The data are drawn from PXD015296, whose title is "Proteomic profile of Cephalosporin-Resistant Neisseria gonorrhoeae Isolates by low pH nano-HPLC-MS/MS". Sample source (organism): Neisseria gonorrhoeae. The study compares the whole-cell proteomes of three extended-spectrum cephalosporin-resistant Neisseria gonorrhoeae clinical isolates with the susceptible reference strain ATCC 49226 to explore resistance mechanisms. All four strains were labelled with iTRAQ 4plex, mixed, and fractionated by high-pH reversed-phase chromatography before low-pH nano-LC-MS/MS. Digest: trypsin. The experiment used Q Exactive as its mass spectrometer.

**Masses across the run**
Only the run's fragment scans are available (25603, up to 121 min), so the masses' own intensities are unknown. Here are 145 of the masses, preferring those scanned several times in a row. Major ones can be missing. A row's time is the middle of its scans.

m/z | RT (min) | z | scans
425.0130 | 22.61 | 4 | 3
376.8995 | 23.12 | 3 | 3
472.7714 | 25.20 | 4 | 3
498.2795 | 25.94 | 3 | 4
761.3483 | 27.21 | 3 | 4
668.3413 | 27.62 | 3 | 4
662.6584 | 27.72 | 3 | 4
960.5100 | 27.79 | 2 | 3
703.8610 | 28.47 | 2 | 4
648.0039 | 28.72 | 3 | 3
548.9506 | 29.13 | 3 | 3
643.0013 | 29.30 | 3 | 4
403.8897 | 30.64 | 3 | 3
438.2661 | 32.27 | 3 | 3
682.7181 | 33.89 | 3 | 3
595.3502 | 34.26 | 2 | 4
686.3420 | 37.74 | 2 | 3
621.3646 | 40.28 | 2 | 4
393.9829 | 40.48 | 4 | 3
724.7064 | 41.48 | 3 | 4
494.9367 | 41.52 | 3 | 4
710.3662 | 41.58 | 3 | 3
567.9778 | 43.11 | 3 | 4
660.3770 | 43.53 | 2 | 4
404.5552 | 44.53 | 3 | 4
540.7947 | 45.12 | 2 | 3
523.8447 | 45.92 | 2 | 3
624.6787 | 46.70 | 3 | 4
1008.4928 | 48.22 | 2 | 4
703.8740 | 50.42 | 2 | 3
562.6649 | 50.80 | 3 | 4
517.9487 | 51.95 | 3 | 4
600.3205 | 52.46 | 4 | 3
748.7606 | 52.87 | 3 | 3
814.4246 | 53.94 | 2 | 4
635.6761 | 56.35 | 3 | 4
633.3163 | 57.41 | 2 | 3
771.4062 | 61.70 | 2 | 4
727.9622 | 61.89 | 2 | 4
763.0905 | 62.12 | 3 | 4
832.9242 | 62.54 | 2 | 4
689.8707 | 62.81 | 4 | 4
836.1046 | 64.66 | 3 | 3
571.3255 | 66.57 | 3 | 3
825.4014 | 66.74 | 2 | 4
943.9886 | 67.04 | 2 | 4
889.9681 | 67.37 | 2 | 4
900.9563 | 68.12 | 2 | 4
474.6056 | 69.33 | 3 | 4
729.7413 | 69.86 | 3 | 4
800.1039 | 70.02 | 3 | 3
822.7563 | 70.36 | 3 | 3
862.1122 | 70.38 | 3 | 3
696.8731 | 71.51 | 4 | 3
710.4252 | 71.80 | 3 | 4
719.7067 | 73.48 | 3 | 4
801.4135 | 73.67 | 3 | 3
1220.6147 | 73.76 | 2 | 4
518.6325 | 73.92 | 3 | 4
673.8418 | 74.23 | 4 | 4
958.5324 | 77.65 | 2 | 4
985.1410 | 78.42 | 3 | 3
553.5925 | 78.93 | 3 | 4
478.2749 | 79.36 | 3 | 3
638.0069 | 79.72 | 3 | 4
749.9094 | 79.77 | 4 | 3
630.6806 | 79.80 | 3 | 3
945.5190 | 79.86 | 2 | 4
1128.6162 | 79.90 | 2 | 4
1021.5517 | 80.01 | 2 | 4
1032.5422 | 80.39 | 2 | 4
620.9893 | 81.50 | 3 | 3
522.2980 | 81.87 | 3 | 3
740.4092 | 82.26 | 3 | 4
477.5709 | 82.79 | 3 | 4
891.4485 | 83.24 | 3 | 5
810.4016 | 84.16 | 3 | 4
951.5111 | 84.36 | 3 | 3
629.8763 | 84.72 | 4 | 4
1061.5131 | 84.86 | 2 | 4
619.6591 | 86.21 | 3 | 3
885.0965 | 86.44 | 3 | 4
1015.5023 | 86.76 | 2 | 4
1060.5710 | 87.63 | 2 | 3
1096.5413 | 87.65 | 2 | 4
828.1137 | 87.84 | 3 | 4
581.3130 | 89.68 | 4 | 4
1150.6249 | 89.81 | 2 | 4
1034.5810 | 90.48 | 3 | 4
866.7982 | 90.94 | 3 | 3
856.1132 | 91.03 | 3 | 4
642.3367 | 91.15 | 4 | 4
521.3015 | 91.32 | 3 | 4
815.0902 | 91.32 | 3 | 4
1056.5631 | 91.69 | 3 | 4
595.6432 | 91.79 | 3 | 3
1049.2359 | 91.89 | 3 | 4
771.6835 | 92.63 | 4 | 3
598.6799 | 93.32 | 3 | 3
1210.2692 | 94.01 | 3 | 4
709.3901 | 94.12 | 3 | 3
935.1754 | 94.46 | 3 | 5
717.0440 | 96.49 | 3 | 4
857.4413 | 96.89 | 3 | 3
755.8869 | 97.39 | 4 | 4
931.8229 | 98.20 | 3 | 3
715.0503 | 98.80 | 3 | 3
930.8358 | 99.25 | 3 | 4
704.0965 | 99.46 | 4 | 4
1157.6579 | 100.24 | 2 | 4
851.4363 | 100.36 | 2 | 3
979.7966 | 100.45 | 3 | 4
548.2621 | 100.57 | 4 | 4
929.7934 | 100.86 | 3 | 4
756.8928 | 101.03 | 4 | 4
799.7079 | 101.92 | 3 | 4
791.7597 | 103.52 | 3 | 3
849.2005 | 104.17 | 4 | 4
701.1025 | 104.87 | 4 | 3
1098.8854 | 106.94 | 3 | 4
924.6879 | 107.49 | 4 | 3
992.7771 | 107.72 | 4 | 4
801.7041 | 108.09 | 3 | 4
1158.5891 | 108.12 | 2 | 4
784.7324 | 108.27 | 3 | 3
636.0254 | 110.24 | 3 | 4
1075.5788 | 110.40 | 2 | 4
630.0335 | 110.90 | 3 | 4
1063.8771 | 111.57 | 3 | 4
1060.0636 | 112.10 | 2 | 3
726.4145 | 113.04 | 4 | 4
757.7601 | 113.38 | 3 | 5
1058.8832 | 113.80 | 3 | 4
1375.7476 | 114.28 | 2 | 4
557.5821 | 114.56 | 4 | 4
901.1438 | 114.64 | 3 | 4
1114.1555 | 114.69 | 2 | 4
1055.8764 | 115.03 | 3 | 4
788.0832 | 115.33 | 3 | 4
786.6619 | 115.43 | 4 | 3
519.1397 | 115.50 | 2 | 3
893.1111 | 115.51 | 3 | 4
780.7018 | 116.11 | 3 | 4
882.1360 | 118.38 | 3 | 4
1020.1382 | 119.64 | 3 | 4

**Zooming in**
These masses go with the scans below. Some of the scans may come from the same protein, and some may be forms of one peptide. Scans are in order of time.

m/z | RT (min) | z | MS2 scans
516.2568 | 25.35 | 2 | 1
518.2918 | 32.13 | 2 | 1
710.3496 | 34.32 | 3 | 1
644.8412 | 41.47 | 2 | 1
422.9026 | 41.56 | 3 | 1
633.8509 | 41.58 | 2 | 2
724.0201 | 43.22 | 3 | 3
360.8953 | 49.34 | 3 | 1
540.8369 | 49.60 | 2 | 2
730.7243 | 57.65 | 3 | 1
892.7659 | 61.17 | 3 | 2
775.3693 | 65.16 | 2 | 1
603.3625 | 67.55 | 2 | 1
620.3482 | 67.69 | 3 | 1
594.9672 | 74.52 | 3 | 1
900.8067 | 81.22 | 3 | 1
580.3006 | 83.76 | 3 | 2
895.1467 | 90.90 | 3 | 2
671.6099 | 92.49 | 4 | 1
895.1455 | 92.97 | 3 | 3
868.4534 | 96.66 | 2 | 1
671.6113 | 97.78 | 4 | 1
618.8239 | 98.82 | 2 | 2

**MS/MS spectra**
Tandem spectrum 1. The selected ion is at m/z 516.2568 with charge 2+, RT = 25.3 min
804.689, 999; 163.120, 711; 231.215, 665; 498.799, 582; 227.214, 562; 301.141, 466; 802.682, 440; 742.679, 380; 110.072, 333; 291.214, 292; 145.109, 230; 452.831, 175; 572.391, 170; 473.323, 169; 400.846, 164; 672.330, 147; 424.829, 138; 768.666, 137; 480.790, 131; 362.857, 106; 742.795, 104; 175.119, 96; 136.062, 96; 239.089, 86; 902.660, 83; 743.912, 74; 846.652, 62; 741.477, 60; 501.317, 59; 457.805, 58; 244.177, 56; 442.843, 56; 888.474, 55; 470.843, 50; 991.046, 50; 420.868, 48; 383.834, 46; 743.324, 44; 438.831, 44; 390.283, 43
Hits: no reliable match

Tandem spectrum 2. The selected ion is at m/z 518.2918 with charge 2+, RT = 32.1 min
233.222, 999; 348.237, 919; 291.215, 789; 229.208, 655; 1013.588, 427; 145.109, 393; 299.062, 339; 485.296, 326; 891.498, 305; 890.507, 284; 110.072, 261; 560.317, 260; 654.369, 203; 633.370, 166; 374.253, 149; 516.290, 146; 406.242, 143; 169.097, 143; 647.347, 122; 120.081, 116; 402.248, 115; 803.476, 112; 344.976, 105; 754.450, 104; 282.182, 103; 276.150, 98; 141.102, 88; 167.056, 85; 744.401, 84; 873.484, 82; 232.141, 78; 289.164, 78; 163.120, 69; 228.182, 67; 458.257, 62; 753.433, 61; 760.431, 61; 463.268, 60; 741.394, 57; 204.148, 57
Hits:
  [iTRAQ4plex]-MLSPDGK[iTRAQ4plex], probability 99%
Marked peaks: 348.237: y_2; 291.215: y_1; 145.109: cleaved tag; 560.317: y_4; 647.347: y_5; 276.150: b_1; 458.257: b_3-H2O; 760.431: y_6; 463.268: y_3

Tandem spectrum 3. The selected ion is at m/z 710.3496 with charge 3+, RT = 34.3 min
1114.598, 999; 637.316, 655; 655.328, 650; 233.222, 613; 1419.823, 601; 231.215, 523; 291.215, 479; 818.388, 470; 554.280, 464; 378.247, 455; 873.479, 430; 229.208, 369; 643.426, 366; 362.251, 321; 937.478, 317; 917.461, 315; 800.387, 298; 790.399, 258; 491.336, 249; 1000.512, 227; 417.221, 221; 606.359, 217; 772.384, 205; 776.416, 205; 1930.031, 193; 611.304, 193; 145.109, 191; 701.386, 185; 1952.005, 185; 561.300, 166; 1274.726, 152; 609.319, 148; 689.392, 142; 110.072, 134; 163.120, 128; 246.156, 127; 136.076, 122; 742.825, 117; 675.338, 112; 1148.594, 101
Hits:
  [iTRAQ4plex]-NSAHTYVTSSPSM[Oxidation]DISK[iTRAQ4plex], probability 99%
Marked peaks: 637.316: b_5-H2O; 655.328: b_5; 291.215: y_1; 818.388: b_6; 554.280: b_4; 378.247: y_2; 873.479: y_7-CH4SO; 937.478: y_7; 917.461: b_7; 800.387: b_6-H2O; 790.399: a_6; 491.336: y_3; 417.221: b_3; 606.359: y_4; 145.109: cleaved tag; 689.392: y_5-CH4SO; 110.072: imm(H); 136.076: imm(Y); 1148.594: y_10-CH4SO

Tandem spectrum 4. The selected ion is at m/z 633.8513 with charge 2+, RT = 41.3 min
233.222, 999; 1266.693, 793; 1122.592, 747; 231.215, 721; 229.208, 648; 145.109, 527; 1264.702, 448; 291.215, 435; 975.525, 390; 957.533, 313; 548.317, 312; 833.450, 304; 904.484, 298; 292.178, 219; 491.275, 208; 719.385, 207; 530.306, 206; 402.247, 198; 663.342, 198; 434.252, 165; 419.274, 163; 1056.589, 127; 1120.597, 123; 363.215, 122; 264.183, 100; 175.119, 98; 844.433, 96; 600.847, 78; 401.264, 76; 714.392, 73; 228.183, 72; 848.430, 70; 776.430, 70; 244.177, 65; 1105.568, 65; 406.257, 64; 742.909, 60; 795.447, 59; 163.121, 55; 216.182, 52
Hits:
  [iTRAQ4plex]-FAAGLDEQK[iTRAQ4plex], probability 99%
Marked peaks: 1266.693: p; 145.109: cleaved tag; 291.215: y_1; 975.525: y_8; 548.317: y_3; 833.450: y_6; 904.484: y_7; 292.178: b_1; 491.275: b_4; 719.385: b_6; 530.306: y_3-H2O; 402.247: y_2-NH3; 663.342: y_4; 434.252: b_3; 419.274: y_2; 363.215: b_2; 264.183: a_1; 401.264: y_2-H2O; 848.430: b_7; 776.430: y_5; 406.257: a_3

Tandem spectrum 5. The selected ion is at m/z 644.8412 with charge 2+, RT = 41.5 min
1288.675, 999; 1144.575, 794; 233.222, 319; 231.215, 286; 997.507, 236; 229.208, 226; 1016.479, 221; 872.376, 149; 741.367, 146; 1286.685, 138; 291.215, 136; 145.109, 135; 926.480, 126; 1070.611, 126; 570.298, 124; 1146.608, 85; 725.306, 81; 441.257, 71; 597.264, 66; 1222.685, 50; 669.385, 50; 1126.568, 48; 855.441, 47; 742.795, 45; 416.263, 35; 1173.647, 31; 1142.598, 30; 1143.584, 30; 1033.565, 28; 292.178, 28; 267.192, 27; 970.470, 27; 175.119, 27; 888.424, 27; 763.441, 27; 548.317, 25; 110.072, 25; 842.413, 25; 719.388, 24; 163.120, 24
Hits:
  [iTRAQ4plex]-FAAGLDEQK[iTRAQ4plex] and a sodium ion in place of a proton (+21.982 Da), position not fixed by the fragments, probability 40%
Marked peaks: 1288.675: p; 997.507: y_8; 741.367: b_6; 291.215: y_1; 145.109: cleaved tag; 292.178: b_1; 548.317: y_3

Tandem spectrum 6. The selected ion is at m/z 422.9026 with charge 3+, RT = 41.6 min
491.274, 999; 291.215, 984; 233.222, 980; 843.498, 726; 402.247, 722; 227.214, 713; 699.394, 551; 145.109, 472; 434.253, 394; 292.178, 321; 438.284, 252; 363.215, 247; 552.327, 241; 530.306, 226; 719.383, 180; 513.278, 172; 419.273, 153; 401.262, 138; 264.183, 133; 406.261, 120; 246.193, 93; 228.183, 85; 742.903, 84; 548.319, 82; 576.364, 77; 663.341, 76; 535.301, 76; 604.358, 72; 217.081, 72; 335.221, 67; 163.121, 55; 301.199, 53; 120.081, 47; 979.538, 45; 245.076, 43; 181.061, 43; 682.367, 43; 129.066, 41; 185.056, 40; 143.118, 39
Same neutral mass as scan 4, at another charge and at about the same time. The peaks in common include scan 4's b_2, b_3, b_4, b_6, y_1, y_2, y_3 and y_4.
Hits:
  [iTRAQ4plex]-FAAGLDEQK[iTRAQ4plex], probability 99%
Marked peaks: 491.274: b_4; 291.215: y_1; 402.247: y_2-NH3; 145.109: cleaved tag; 434.253: b_3; 292.178: b_1; 363.215: b_2; 530.306: y_3-H2O; 719.383: b_6; 419.273: y_2; 401.262: y_2-H2O; 264.183: a_1; 406.261: a_3; 548.319: y_3; 576.364: a_5; 663.341: y_4; 604.358: b_5; 217.081: internal-DE-CO; 335.221: a_2; 120.081: imm(F); 245.076: internal-DE; 129.066: internal-AG

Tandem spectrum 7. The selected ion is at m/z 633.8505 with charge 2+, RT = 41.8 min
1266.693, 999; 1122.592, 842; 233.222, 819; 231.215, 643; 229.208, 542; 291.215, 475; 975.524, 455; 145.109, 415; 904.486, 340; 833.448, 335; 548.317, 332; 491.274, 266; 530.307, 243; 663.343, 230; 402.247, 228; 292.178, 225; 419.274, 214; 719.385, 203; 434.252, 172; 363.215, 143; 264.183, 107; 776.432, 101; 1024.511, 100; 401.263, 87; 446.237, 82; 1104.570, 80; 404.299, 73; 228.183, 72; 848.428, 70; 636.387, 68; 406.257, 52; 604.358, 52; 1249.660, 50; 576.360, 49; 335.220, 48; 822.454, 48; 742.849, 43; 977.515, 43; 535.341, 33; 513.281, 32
Same neutral mass as scan 6, at another charge and at about the same time. Recurring here: scan 6's b_3, b_4, b_5, b_6, y_1, y_2, y_3 and y_4.
Hits:
  [iTRAQ4plex]-FAAGLDEQK[iTRAQ4plex], probability 99%
Marked peaks: 1266.693: p; 291.215: y_1; 975.524: y_8; 145.109: cleaved tag; 904.486: y_7; 833.448: y_6; 548.317: y_3; 491.274: b_4; 530.307: y_3-H2O; 663.343: y_4; 402.247: y_2-NH3; 292.178: b_1; 419.274: y_2; 719.385: b_6; 434.252: b_3; 363.215: b_2; 264.183: a_1; 776.432: y_5; 401.263: y_2-H2O; 848.428: b_7; 406.257: a_3; 604.358: b_5; 576.360: a_5; 335.220: a_2
Probable second peptide in the scan: [iTRAQ4plex]-VSDADTMLK[iTRAQ4plex], 2+, precursor 634.35. Ions: 404.299: y_2; 446.237: b_3; 535.341: y_3; 636.387: y_4; 822.454: y_6; 1024.511: y_8

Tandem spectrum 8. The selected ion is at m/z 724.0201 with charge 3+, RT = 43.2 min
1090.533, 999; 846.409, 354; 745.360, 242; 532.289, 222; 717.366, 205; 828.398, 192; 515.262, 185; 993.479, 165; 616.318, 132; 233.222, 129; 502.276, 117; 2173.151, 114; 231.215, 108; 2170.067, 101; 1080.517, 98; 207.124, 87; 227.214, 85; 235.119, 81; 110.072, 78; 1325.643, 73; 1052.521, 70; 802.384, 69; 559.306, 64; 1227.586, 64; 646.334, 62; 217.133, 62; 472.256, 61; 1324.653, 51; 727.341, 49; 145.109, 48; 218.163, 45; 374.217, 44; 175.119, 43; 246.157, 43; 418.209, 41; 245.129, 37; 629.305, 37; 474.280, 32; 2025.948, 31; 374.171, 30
Hits:
  [iTRAQ4plex]-TAGQGGETPHPFEANPPYR, probability 99%
Marked peaks: 1090.533: y_9; 846.409: b_8; 745.360: b_7; 532.289: y_4; 717.366: y_6; 828.398: b_8-H2O; 515.262: y_4-NH3; 993.479: y_8; 616.318: b_6; 502.276: b_4; 1080.517: b_10; 207.124: internal-PH-CO; 235.119: internal-PH; 110.072: imm(H); 1052.521: a_10; 1227.586: y_10; 646.334: y_5; 217.133: internal-PF-CO; 1324.653: b_12; 727.341: b_13++; 145.109: cleaved tag; 218.163: a_1; 374.217: b_3; 175.119: y_1; 246.157: b_1; 418.209: y_3-NH3; 245.129: internal-PF; 629.305: y_5-NH3; 474.280: a_4; 374.171: internal-PFE

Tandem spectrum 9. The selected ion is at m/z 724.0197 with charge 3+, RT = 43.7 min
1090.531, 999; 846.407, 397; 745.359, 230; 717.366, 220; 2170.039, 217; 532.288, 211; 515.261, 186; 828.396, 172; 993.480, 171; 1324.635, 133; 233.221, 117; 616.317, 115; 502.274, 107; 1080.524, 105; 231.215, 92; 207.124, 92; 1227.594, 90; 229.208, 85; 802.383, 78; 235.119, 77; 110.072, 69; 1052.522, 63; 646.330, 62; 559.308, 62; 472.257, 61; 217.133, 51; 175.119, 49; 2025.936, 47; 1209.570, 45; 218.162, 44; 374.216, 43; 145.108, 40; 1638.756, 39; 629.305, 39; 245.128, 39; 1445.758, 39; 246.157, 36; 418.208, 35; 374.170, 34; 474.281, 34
Same precursor as scan 8. The peaks in common include scan 8's b_12, y_1, y_4, y_5, y_6, y_8, y_9 and y_10.
Hits:
  [iTRAQ4plex]-TAGQGGETPHPFEANPPYR, probability 99%
Marked peaks: 1090.531: y_9; 846.407: b_8; 745.359: b_7; 717.366: y_6; 2170.039: p; 532.288: y_4; 515.261: y_4-NH3; 828.396: b_8-H2O; 993.480: y_8; 1324.635: b_12; 616.317: b_6; 502.274: b_4; 1080.524: b_10; 207.124: internal-PH-CO; 1227.594: y_10; 235.119: internal-PH; 110.072: imm(H); 1052.522: a_10; 646.330: y_5; 217.133: internal-PF-CO; 175.119: y_1; 1209.570: y_10-H2O; 218.162: a_1; 374.216: b_3; 145.108: cleaved tag; 1638.756: b_15; 629.305: y_5-NH3; 245.128: internal-PF; 246.157: b_1; 418.208: y_3-NH3; 374.170: internal-PFE; 474.281: a_4

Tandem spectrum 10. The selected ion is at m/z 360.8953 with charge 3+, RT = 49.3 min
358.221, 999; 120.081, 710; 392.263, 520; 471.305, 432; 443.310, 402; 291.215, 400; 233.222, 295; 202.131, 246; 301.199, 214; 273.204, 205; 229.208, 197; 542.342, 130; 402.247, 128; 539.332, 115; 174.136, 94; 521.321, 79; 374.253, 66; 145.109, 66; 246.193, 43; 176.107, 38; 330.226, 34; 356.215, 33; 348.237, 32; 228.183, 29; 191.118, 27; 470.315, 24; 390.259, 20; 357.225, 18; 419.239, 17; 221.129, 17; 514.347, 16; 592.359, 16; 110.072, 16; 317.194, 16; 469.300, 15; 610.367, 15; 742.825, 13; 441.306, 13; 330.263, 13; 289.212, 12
Hits:
  [iTRAQ4plex]-GVGLAFTK[iTRAQ4plex], probability 90%
Marked peaks: 358.221: b_3; 120.081: imm(F); 392.263: y_2; 471.305: b_4; 443.310: a_4; 291.215: y_1; 202.131: b_1; 301.199: b_2; 273.204: a_2; 542.342: b_5; 539.332: y_3; 174.136: a_1; 521.321: y_3-H2O; 374.253: y_2-H2O; 145.109: cleaved tag; 330.226: a_3; 514.347: a_5; 592.359: y_4-H2O; 610.367: y_4

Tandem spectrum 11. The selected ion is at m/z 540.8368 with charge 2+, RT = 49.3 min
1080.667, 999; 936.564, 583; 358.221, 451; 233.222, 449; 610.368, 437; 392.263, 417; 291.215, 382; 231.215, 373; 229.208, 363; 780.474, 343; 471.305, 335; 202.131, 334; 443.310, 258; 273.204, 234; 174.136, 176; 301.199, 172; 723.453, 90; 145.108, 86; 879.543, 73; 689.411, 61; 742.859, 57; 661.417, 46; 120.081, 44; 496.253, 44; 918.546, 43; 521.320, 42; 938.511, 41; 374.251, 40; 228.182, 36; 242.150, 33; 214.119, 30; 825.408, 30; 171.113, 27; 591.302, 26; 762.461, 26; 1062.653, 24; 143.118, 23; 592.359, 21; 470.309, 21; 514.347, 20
The same neutral mass as scan 10, at another charge and at about the same time. Shared peaks include scan 10's b_1, b_2, b_3, b_4, y_1, y_2 and y_4.
Hits:
  [iTRAQ4plex]-GVGLAFTK[iTRAQ4plex], probability 99%
Marked peaks: 1080.667: p; 358.221: b_3; 610.368: y_4; 392.263: y_2; 291.215: y_1; 780.474: y_6; 471.305: b_4; 202.131: b_1; 443.310: a_4; 273.204: a_2; 174.136: a_1; 301.199: b_2; 723.453: y_5; 145.108: cleaved tag; 879.543: y_7; 689.411: b_6; 661.417: a_6; 120.081: imm(F); 521.320: y_3-H2O; 374.251: y_2-H2O; 242.150: internal-GLA; 171.113: internal-GL; 762.461: y_6-H2O; 143.118: internal-GL-CO; 592.359: y_4-H2O

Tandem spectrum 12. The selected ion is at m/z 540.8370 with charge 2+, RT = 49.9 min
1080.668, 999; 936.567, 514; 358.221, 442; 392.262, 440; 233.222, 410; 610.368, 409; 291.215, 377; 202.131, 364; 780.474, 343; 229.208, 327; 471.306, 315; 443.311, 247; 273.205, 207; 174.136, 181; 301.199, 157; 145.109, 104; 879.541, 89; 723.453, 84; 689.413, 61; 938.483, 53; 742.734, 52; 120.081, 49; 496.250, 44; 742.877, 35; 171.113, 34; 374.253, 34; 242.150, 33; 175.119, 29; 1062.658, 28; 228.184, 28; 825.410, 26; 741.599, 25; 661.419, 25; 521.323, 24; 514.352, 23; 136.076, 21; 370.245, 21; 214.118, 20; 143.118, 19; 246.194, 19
The same precursor as scan 11. The peaks in common include that scan's b_4, b_6, y_1, y_2, y_4, y_5, y_6 and y_7.
Hits:
  [iTRAQ4plex]-GVGLAFTK[iTRAQ4plex], probability 99%
Marked peaks: 1080.668: p; 358.221: b_3; 392.262: y_2; 610.368: y_4; 291.215: y_1; 202.131: b_1; 780.474: y_6; 471.306: b_4; 443.311: a_4; 273.205: a_2; 174.136: a_1; 301.199: b_2; 145.109: cleaved tag; 879.541: y_7; 723.453: y_5; 689.413: b_6; 120.081: imm(F); 171.113: internal-GL; 374.253: y_2-H2O; 242.150: internal-GLA; 661.419: a_6; 521.323: y_3-H2O; 143.118: internal-GL-CO

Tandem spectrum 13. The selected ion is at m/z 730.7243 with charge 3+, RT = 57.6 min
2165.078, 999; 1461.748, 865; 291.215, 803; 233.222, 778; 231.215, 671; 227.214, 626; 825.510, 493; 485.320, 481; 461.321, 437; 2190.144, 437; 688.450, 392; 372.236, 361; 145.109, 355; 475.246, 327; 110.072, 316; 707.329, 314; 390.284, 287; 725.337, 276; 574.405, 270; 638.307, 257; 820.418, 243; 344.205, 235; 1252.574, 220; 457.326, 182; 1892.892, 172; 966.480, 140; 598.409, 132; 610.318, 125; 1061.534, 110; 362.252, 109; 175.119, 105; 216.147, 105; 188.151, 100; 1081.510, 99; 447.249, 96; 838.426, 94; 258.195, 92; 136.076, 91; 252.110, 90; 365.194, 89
Hits:
  [iTRAQ4plex]-AQMYSLQDGNIHNIAVK[iTRAQ4plex], probability 99%
Marked peaks: 291.215: y_1; 825.510: y_6; 461.321: y_3; 688.450: y_5; 145.109: cleaved tag; 475.246: b_3; 110.072: imm(H); 707.329: b_5-H2O; 390.284: y_2; 725.337: b_5; 574.405: y_4; 638.307: b_4; 820.418: b_6-H2O; 344.205: b_2; 1252.574: b_10; 966.480: b_7; 610.318: a_4; 216.147: b_1; 188.151: a_1; 1081.510: b_8; 447.249: a_3; 838.426: b_6; 136.076: imm(Y); 252.110: internal-HN; 365.194: internal-NIH

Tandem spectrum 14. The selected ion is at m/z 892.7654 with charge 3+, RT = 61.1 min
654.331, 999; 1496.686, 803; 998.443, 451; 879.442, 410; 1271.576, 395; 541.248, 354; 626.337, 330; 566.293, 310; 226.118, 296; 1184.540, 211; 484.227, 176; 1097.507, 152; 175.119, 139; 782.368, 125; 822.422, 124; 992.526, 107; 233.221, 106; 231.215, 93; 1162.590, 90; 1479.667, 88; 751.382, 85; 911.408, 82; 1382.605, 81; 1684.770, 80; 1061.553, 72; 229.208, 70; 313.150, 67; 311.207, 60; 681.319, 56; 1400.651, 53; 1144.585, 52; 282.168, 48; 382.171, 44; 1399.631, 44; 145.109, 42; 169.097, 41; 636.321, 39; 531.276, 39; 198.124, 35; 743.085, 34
Hits:
  [iTRAQ4plex]-HSDGLPAGISTPQSSVSETDYLDR, probability 50%
  [iTRAQ4plex]-HSDGIPAGISTPQSSVSETDYLDR, probability 50%
The sequence fits with Ile and with Leu.
Marked peaks for the leading candidate: 654.331: b_5; 1496.686: y_13; 998.443: y_8; 879.442: b_8; 1271.576: y_11; 541.248: b_4; 626.337: a_5; 566.293: y_4; 226.118: internal-PQ; 1184.540: y_10; 484.227: b_3; 1097.507: y_9; 175.119: y_1; 782.368: y_6; 822.422: b_7; 992.526: b_9; 1162.590: b_11-H2O; 1479.667: y_13-NH3; 751.382: b_6; 911.408: y_7; 1382.605: y_12-NH3; 1684.770: y_15; 1061.553: b_10-H2O; 313.150: internal-PQS; 681.319: y_5; 282.168: b_1; 1399.631: y_12; 145.109: cleaved tag; 169.097: internal-PA; 636.321: b_5-H2O; 531.276: b_10-H2O++; 198.124: internal-PQ-CO

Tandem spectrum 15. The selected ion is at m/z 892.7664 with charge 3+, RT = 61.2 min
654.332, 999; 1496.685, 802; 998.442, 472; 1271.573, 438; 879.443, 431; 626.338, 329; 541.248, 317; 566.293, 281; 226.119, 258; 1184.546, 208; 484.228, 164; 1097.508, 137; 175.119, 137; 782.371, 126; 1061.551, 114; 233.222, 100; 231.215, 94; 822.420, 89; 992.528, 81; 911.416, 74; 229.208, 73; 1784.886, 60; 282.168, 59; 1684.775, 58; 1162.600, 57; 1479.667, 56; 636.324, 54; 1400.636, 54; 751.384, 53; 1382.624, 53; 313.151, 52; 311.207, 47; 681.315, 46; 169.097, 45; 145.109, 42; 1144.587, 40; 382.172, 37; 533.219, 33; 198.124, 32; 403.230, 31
Hits:
  [iTRAQ4plex]-HSDGLPAGISTPQSSVSETDYLDR, probability 50%
  [iTRAQ4plex]-HSDGIPAGISTPQSSVSETDYLDR, probability 50%
The sequence fits with Ile and with Leu.
Marked peaks for the leading candidate: 654.332: b_5; 1496.685: y_13; 998.442: y_8; 1271.573: y_11; 879.443: b_8; 626.338: a_5; 541.248: b_4; 566.293: y_4; 226.119: internal-PQ; 1184.546: y_10; 484.228: b_3; 1097.508: y_9; 175.119: y_1; 782.371: y_6; 1061.551: b_10-H2O; 822.420: b_7; 992.528: b_9; 911.416: y_7; 282.168: b_1; 1684.775: y_15; 1162.600: b_11-H2O; 1479.667: y_13-NH3; 636.324: b_5-H2O; 751.384: b_6; 313.151: internal-PQS; 681.315: y_5; 169.097: internal-PA; 145.109: cleaved tag; 198.124: internal-PQ-CO; 403.230: y_3

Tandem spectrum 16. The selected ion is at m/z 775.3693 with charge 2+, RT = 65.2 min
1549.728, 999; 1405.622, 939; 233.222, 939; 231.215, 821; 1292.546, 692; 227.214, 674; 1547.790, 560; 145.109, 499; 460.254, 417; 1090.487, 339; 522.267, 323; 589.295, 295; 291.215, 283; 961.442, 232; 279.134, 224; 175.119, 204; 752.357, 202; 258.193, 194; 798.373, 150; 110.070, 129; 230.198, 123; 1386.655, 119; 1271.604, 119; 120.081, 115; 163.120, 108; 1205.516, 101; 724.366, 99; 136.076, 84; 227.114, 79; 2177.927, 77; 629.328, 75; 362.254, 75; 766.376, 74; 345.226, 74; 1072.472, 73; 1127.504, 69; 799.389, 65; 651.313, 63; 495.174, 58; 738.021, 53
Hits:
  [iTRAQ4plex]-LSDEYFESRPY, probability 99%
Marked peaks: 1549.728: p; 1292.546: y_10; 145.109: cleaved tag; 460.254: b_3; 1090.487: y_8; 522.267: y_4; 589.295: b_4; 961.442: y_7; 279.134: y_2; 752.357: b_5; 258.193: b_1; 798.373: y_6; 230.198: a_1; 1271.604: b_9; 120.081: imm(F); 1205.516: y_9; 724.366: a_5; 136.076: imm(Y); 345.226: b_2; 1072.472: y_8-H2O; 651.313: y_5; 495.174: internal-SDEY

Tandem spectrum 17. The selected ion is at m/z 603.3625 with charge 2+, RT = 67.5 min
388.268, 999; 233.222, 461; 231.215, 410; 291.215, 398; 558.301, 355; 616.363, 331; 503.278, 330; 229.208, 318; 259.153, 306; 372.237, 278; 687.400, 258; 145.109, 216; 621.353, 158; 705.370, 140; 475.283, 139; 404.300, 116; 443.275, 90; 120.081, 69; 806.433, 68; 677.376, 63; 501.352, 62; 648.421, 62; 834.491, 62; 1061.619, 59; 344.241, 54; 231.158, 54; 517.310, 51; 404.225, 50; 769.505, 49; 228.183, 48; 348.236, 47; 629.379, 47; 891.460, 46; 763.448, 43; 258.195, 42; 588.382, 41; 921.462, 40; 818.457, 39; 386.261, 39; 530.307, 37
Hits:
  [iTRAQ4plex]-NIADFLPK[iTRAQ4plex], probability 99%
Marked peaks: 388.268: y_2; 291.215: y_1; 558.301: b_4; 259.153: b_1; 372.237: b_2; 145.109: cleaved tag; 705.370: b_5; 443.275: b_3; 120.081: imm(F); 677.376: a_5; 501.352: y_3; 648.421: y_4; 834.491: y_6; 344.241: a_2; 231.158: a_1; 763.448: y_5; 818.457: b_6; 530.307: a_4
Probable second peptide in the scan: [iTRAQ4plex]-GLGMLAVTDGQGC[Carbamidomethyl]LK[iTRAQ4plex], 3+, precursor 603.33. Ions: 404.300: y_2; 503.278: b_4; 616.363: b_5; 621.353: y_4; 687.400: b_6; 806.433: y_6; 921.462: y_7

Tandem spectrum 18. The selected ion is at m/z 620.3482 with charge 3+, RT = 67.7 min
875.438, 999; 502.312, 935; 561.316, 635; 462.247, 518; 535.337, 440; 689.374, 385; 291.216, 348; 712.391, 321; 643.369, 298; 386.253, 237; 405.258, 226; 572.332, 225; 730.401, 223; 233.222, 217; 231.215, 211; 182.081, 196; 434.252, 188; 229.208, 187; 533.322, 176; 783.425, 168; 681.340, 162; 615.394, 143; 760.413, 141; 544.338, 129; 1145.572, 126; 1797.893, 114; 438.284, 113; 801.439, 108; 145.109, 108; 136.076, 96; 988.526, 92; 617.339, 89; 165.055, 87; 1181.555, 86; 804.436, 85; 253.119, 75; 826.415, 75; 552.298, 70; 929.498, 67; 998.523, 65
Hits:
  [iTRAQ4plex]-LGAWASAQSEVIPNK[iTRAQ4plex], probability 99%
Marked peaks: 502.312: y_3; 291.216: y_1; 712.391: b_6-H2O; 643.369: b_5; 386.253: b_3; 405.258: y_2; 572.332: b_4; 730.401: b_6; 783.425: b_7-H2O; 615.394: y_4; 544.338: a_4; 1145.572: b_10; 801.439: b_7; 145.109: cleaved tag; 929.498: b_8; 998.523: b_9-H2O

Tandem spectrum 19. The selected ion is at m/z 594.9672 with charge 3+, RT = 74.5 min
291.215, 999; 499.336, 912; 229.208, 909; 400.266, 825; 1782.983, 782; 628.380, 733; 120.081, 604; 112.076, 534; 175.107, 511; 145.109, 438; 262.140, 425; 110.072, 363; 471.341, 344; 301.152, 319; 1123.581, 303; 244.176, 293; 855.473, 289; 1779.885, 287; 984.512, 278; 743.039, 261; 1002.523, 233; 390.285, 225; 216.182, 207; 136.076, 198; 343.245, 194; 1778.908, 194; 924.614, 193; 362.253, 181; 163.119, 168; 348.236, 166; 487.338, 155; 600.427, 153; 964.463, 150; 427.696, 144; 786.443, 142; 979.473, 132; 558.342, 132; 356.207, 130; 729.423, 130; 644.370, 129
Hits:
  [iTRAQ4plex]-MSMQIIESLETEAR with an M+1 precursor, probability 60%
Marked peaks: 145.109: cleaved tag

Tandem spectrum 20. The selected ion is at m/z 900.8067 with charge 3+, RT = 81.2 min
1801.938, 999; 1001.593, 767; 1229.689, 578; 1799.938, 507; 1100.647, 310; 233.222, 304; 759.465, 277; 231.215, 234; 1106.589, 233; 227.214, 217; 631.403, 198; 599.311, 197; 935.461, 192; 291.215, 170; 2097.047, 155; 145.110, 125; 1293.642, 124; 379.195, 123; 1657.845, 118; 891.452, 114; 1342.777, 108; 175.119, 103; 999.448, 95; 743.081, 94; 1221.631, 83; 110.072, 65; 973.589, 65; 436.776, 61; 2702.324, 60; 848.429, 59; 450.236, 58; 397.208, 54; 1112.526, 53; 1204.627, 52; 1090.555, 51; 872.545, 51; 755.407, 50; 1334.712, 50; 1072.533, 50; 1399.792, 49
Hits:
  [iTRAQ4plex]-VK[iTRAQ4plex]DQIEVELGSTISGSRPTFTM[Oxidation] with an M+1 precursor, probability 90%
Marked peaks: 1001.593: b_6; 1229.689: b_8; 1100.647: b_7; 759.465: b_4; 631.403: b_3; 935.461: y_9-CH4SO; 145.110: cleaved tag; 1293.642: y_13-CH4SO; 1342.777: b_9; 999.448: y_9; 973.589: a_6; 436.776: b_5++; 848.429: y_8-CH4SO; 1112.526: y_10; 872.545: b_5; 1399.792: b_10

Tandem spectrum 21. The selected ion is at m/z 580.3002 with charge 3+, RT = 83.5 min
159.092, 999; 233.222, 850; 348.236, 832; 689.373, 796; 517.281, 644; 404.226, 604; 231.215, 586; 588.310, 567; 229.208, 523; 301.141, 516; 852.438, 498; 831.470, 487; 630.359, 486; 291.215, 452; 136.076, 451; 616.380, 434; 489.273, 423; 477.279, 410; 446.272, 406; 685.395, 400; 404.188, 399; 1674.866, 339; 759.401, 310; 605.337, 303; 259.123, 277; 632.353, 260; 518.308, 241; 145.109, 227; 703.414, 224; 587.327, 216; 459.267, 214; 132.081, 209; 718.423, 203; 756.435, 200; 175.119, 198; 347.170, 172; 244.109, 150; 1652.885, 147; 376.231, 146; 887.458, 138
Hits:
  [iTRAQ4plex]-SDGILEQYGWTIGR, probability 99%
Marked peaks: 159.092: imm(W); 689.373: y_6; 852.438: y_7; 630.359: b_5; 136.076: imm(Y); 446.272: y_4; 404.188: b_3; 759.401: b_6; 632.353: y_5; 145.109: cleaved tag; 175.119: y_1; 347.170: b_2; 887.458: b_7
Probable second peptide in the scan: [iTRAQ4plex]-TSALVSAGWLQEGK[iTRAQ4plex], 3+, precursor 578.99. Ions: 291.215: y_1; 348.236: y_2; 404.226: b_3; 477.279: y_3; 605.337: y_4; 616.380: b_5; 703.414: b_6; 718.423: y_5; 831.470: b_8

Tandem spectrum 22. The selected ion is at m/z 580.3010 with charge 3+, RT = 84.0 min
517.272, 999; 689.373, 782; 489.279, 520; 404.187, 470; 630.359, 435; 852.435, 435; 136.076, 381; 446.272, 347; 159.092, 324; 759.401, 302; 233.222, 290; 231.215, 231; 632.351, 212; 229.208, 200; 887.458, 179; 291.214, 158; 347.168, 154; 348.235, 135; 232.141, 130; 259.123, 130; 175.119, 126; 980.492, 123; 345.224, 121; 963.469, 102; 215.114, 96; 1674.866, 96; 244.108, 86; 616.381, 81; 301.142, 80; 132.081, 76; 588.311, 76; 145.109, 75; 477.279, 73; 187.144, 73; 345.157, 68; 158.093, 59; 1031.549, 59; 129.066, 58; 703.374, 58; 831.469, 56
The same precursor as scan 21. Shared peaks include scan 21's b_5, b_6, b_7, y_1, y_4, y_5, y_6 and y_7.
Hits:
  [iTRAQ4plex]-SDGILEQYGWTIGR, probability 99%
Marked peaks: 517.272: b_4; 689.373: y_6; 489.279: a_4; 404.187: b_3; 630.359: b_5; 852.435: y_7; 136.076: imm(Y); 446.272: y_4; 159.092: imm(W); 759.401: b_6; 632.351: y_5; 887.458: b_7; 347.168: b_2; 232.141: b_1; 175.119: y_1; 980.492: y_8; 345.224: y_3; 963.469: y_8-NH3; 215.114: y_2-NH3; 244.108: internal-GW; 145.109: cleaved tag; 345.157: internal-GWT; 158.093: y_1-NH3

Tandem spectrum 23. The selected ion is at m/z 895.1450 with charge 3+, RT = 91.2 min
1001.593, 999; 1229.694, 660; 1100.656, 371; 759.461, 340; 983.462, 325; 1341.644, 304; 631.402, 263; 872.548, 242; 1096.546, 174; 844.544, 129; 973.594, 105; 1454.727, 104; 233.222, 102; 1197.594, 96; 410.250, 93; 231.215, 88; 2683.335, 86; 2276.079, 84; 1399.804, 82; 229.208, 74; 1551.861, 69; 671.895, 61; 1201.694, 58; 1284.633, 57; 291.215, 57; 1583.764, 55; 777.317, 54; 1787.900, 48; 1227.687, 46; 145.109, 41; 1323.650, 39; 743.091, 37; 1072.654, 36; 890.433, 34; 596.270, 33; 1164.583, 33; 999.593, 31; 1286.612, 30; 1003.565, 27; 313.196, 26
Hits:
  [iTRAQ4plex]-VK[iTRAQ4plex]DQIEVELGSTISGSRPTFTM, probability 99%
Marked peaks: 1001.593: b_6; 1229.694: b_8; 1100.656: b_7; 759.461: b_4; 983.462: y_9; 1341.644: y_13; 631.402: b_3; 872.548: b_5; 1096.546: y_10; 844.544: a_5; 973.594: a_6; 1454.727: y_14; 1197.594: y_11; 1399.804: b_10; 671.895: b_9++; 1284.633: y_12; 1583.764: y_15; 145.109: cleaved tag; 1323.650: y_13-H2O; 1072.654: a_7; 596.270: y_5

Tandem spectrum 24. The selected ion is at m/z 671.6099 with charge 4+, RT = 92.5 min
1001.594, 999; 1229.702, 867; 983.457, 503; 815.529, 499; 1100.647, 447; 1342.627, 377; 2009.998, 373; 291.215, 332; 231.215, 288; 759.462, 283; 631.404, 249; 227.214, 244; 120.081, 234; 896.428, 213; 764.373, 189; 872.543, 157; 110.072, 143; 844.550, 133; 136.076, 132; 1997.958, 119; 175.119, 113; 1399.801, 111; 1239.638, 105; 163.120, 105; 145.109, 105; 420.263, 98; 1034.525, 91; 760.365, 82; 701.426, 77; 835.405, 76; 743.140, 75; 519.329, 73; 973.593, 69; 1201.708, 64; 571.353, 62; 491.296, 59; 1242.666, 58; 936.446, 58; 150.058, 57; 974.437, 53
Same neutral mass as scan 23, in a different charge state. Shared peaks include that scan's b_3, b_4, b_5, b_6, b_7, b_8, b_10 and y_9.
Hits:
  [iTRAQ4plex]-VK[iTRAQ4plex]DQIEVELGSTISGSRPTFTM, probability 90%
Marked peaks: 1001.594: b_6; 1229.702: b_8; 983.457: y_9; 1100.647: b_7; 759.462: b_4; 631.404: b_3; 120.081: imm(F); 896.428: y_8; 872.543: b_5; 844.550: a_5; 1399.801: b_10; 145.109: cleaved tag; 973.593: a_6; 1201.708: a_8; 150.058: y_1

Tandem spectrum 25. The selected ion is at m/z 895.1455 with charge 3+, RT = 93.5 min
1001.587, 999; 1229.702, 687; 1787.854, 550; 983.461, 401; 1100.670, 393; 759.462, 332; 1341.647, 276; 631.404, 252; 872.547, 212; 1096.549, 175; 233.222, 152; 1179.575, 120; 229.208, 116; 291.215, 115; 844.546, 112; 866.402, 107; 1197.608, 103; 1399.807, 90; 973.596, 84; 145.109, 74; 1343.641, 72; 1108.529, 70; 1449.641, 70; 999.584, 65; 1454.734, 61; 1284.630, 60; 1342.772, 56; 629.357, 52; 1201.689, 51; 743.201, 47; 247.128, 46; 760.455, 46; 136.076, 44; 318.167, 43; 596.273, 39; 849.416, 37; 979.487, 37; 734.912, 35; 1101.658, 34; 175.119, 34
The same precursor as scan 23, but 2 min later. Recurring here: that scan's b_8, b_10, y_5, y_9, y_10, y_12, y_13 and y_14.
Hits:
  [iTRAQ4plex]-VK[iTRAQ4plex]DQIEVELGSTISGSRPTFTM, probability 99%
Marked peaks: 1001.587: b_6; 1229.702: b_8; 983.461: y_9; 759.462: b_4; 1341.647: y_13; 631.404: b_3; 872.547: b_5; 1096.549: y_10; 1179.575: y_11-H2O; 844.546: a_5; 1399.807: b_10; 973.596: a_6; 145.109: cleaved tag; 1454.734: y_14; 1284.630: y_12; 596.273: y_5; 734.912: b_11-H2O++

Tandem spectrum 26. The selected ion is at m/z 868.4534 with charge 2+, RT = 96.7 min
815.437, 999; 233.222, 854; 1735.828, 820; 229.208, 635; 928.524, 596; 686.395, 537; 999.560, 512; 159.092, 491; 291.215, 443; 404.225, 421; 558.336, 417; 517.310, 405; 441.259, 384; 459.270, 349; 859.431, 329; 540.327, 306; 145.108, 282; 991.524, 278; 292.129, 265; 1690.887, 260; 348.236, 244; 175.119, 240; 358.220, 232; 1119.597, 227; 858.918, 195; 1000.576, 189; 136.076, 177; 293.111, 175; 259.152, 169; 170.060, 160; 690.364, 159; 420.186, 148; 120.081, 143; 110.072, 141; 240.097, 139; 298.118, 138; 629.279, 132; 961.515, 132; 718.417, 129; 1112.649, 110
Hits:
  [iTRAQ4plex]-NVTVQELALWQQY, probability 90%
Marked peaks: 815.437: b_6; 928.524: b_7; 686.395: b_5; 999.560: b_8; 159.092: imm(W); 558.336: b_4; 441.259: b_3-H2O; 459.270: b_3; 540.327: b_4-H2O; 145.108: cleaved tag; 292.129: y_2-H2O; 358.220: b_2; 136.076: imm(Y); 293.111: y_2-NH3; 259.152: b_1; 420.186: y_3-H2O; 1112.649: b_9

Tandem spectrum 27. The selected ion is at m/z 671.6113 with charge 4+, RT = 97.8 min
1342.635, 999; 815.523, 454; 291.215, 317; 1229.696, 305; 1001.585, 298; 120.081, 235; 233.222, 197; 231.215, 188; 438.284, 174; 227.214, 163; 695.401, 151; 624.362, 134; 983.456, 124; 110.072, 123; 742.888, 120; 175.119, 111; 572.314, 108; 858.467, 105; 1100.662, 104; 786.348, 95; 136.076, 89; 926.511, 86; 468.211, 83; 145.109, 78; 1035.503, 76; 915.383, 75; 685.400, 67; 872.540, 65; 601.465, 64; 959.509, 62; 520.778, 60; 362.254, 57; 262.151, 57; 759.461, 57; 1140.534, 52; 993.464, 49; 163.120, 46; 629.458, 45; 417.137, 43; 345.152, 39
Same neutral mass as scan 25, at another charge, but 4 min later. Shared peaks include that scan's b_4, b_5, b_6, b_8 and y_9.
Hits:
  [iTRAQ4plex]-VK[iTRAQ4plex]DQIEVELGSTISGSRPTFTM, probability 90%
Marked peaks: 1229.696: b_8; 1001.585: b_6; 120.081: imm(F); 983.456: y_9; 1100.662: b_7; 145.109: cleaved tag; 872.540: b_5; 759.461: b_4
Probable second peptide in the scan: [iTRAQ4plex]-K[iTRAQ4plex]LVADMFETMYESR, 3+, precursor 670.01. Ions: 175.119: y_1; 262.151: y_2; 629.458: b_3; 786.348: y_6; 815.523: b_5; 915.383: y_7

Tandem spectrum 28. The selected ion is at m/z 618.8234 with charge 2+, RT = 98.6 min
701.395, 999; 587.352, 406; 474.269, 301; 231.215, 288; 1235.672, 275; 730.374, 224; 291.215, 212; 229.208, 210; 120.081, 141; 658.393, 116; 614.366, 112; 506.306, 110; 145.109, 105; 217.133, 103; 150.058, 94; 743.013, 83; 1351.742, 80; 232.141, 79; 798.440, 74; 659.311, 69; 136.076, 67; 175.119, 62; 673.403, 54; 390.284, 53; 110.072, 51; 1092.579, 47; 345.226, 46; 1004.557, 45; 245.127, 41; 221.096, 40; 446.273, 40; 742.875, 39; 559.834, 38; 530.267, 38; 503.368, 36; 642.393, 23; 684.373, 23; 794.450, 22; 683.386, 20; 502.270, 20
Hits:
  [iTRAQ4plex]-SLELNPFAAM, probability 99%
Marked peaks: 701.395: b_5; 587.352: b_4; 474.269: b_3; 120.081: imm(F); 145.109: cleaved tag; 217.133: internal-PF-CO; 150.058: y_1; 232.141: b_1; 673.403: a_5; 345.226: b_2; 245.127: internal-PF; 221.096: y_2; 446.273: a_3; 684.373: b_5-NH3; 683.386: b_5-H2O

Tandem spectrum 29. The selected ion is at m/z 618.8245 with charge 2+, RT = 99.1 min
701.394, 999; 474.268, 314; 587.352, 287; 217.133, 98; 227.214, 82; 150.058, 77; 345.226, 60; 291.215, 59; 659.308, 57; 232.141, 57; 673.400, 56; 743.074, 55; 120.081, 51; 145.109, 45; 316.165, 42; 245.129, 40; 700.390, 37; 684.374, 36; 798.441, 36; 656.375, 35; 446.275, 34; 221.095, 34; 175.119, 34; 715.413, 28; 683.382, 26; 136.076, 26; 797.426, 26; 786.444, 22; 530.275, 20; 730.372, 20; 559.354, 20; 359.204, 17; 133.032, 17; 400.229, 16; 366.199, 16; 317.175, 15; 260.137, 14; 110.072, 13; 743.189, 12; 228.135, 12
The same precursor as scan 28. Shared peaks include scan 28's b_1, b_2, b_3, b_4, b_5, y_1 and y_2.
Hits:
  [iTRAQ4plex]-SLELNPFAAM, probability 99%
Marked peaks: 701.394: b_5; 474.268: b_3; 587.352: b_4; 217.133: internal-PF-CO; 150.058: y_1; 345.226: b_2; 232.141: b_1; 673.400: a_5; 120.081: imm(F); 145.109: cleaved tag; 316.165: internal-PFA; 245.129: internal-PF; 684.374: b_5-NH3; 798.441: b_6; 446.275: a_3; 221.095: y_2; 683.382: b_5-H2O; 559.354: a_4; 228.135: internal-LN

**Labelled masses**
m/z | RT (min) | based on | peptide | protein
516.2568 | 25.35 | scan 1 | unknown | -
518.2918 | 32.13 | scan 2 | [iTRAQ4plex]-MLSPDGK[iTRAQ4plex] | thrC
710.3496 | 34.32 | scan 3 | [iTRAQ4plex]-NSAHTYVTSSPSM[Oxidation]DISK[iTRAQ4plex] | thrC
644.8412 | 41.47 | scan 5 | [iTRAQ4plex]-FAAGLDEQK[iTRAQ4plex], carrying a sodium ion in place of a proton (+21.982 Da) at an undetermined site (only a guess) | ppx, if the peptide is right
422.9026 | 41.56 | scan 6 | [iTRAQ4plex]-FAAGLDEQK[iTRAQ4plex] | ppx
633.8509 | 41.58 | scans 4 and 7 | [iTRAQ4plex]-FAAGLDEQK[iTRAQ4plex] | ppx
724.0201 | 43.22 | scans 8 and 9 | [iTRAQ4plex]-TAGQGGETPHPFEANPPYR | pabB
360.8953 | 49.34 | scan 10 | [iTRAQ4plex]-GVGLAFTK[iTRAQ4plex] | Pilus assembly protein PilZ (A0A1D3E8D6)
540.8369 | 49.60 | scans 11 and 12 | [iTRAQ4plex]-GVGLAFTK[iTRAQ4plex] | Pilus assembly protein PilZ (A0A1D3E8D6)
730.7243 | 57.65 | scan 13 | [iTRAQ4plex]-AQMYSLQDGNIHNIAVK[iTRAQ4plex] | thrC
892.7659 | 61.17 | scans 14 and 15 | [iTRAQ4plex]-HSDGLPAGISTPQSSVSETDYLDR (I or L uncertain) | pabB
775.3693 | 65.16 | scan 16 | [iTRAQ4plex]-LSDEYFESRPY | pdxH
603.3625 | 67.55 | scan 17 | [iTRAQ4plex]-NIADFLPK[iTRAQ4plex] | ppx
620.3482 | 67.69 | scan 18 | [iTRAQ4plex]-LGAWASAQSEVIPNK[iTRAQ4plex] | pdxH
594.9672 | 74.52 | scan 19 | [iTRAQ4plex]-MSMQIIESLETEAR with an M+1 precursor (uncertain) | pabB, if the peptide is right
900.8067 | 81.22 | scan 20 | [iTRAQ4plex]-VK[iTRAQ4plex]DQIEVELGSTISGSRPTFTM[Oxidation] with an M+1 precursor | Pilus assembly protein PilZ (A0A1D3E8D6)
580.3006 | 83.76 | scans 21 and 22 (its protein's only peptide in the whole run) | [iTRAQ4plex]-SDGILEQYGWTIGR | lolB (rests on one peptide)
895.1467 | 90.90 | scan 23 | [iTRAQ4plex]-VK[iTRAQ4plex]DQIEVELGSTISGSRPTFTM | Pilus assembly protein PilZ (A0A1D3E8D6)
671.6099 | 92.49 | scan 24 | [iTRAQ4plex]-VK[iTRAQ4plex]DQIEVELGSTISGSRPTFTM | Pilus assembly protein PilZ (A0A1D3E8D6)
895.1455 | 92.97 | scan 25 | [iTRAQ4plex]-VK[iTRAQ4plex]DQIEVELGSTISGSRPTFTM | Pilus assembly protein PilZ (A0A1D3E8D6)
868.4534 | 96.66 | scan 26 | [iTRAQ4plex]-NVTVQELALWQQY | ppx
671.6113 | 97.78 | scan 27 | [iTRAQ4plex]-VK[iTRAQ4plex]DQIEVELGSTISGSRPTFTM | Pilus assembly protein PilZ (A0A1D3E8D6)
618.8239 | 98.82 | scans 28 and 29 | [iTRAQ4plex]-SLELNPFAAM | pdxH

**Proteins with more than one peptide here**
- Scans 2, 3 and 13: 3 peptides of Threonine synthase (thrC, A0A378VY83). These scans cover residues 182-188, 195-211 and 320-336 of its 488 residues.
- Scans 4, 6, 7, 17 and 26: 3 peptides of Exopolyphosphatase (ppx, A0AB74EFP6). These scans cover residues 43-51, 93-100 and 348-360 of its 502 residues. Scan 5 may belong here too.
- Scans 8, 9, 14 and 15: 2 peptides of Para-aminobenzoate synthase component I (pabB, A0AB74ECI8). These scans cover residues 92-115 and 363-381 of its 624 residues. Scan 19 may belong here too.
- Scans 10, 11, 12, 20, 23, 24, 25 and 27: 2 peptides of Pilus assembly protein PilZ (E8M63_00705, A0A1D3E8D6). These scans cover residues 81-88 and 95-116 of its 116 residues.
- Scans 16, 18, 28 and 29: 3 peptides of Pyridoxine/pyridoxamine 5'-phosphate oxidase (pdxH, Q5F8V2). These scans cover residues 85-94, 118-128 and 132-146 of its 210 residues.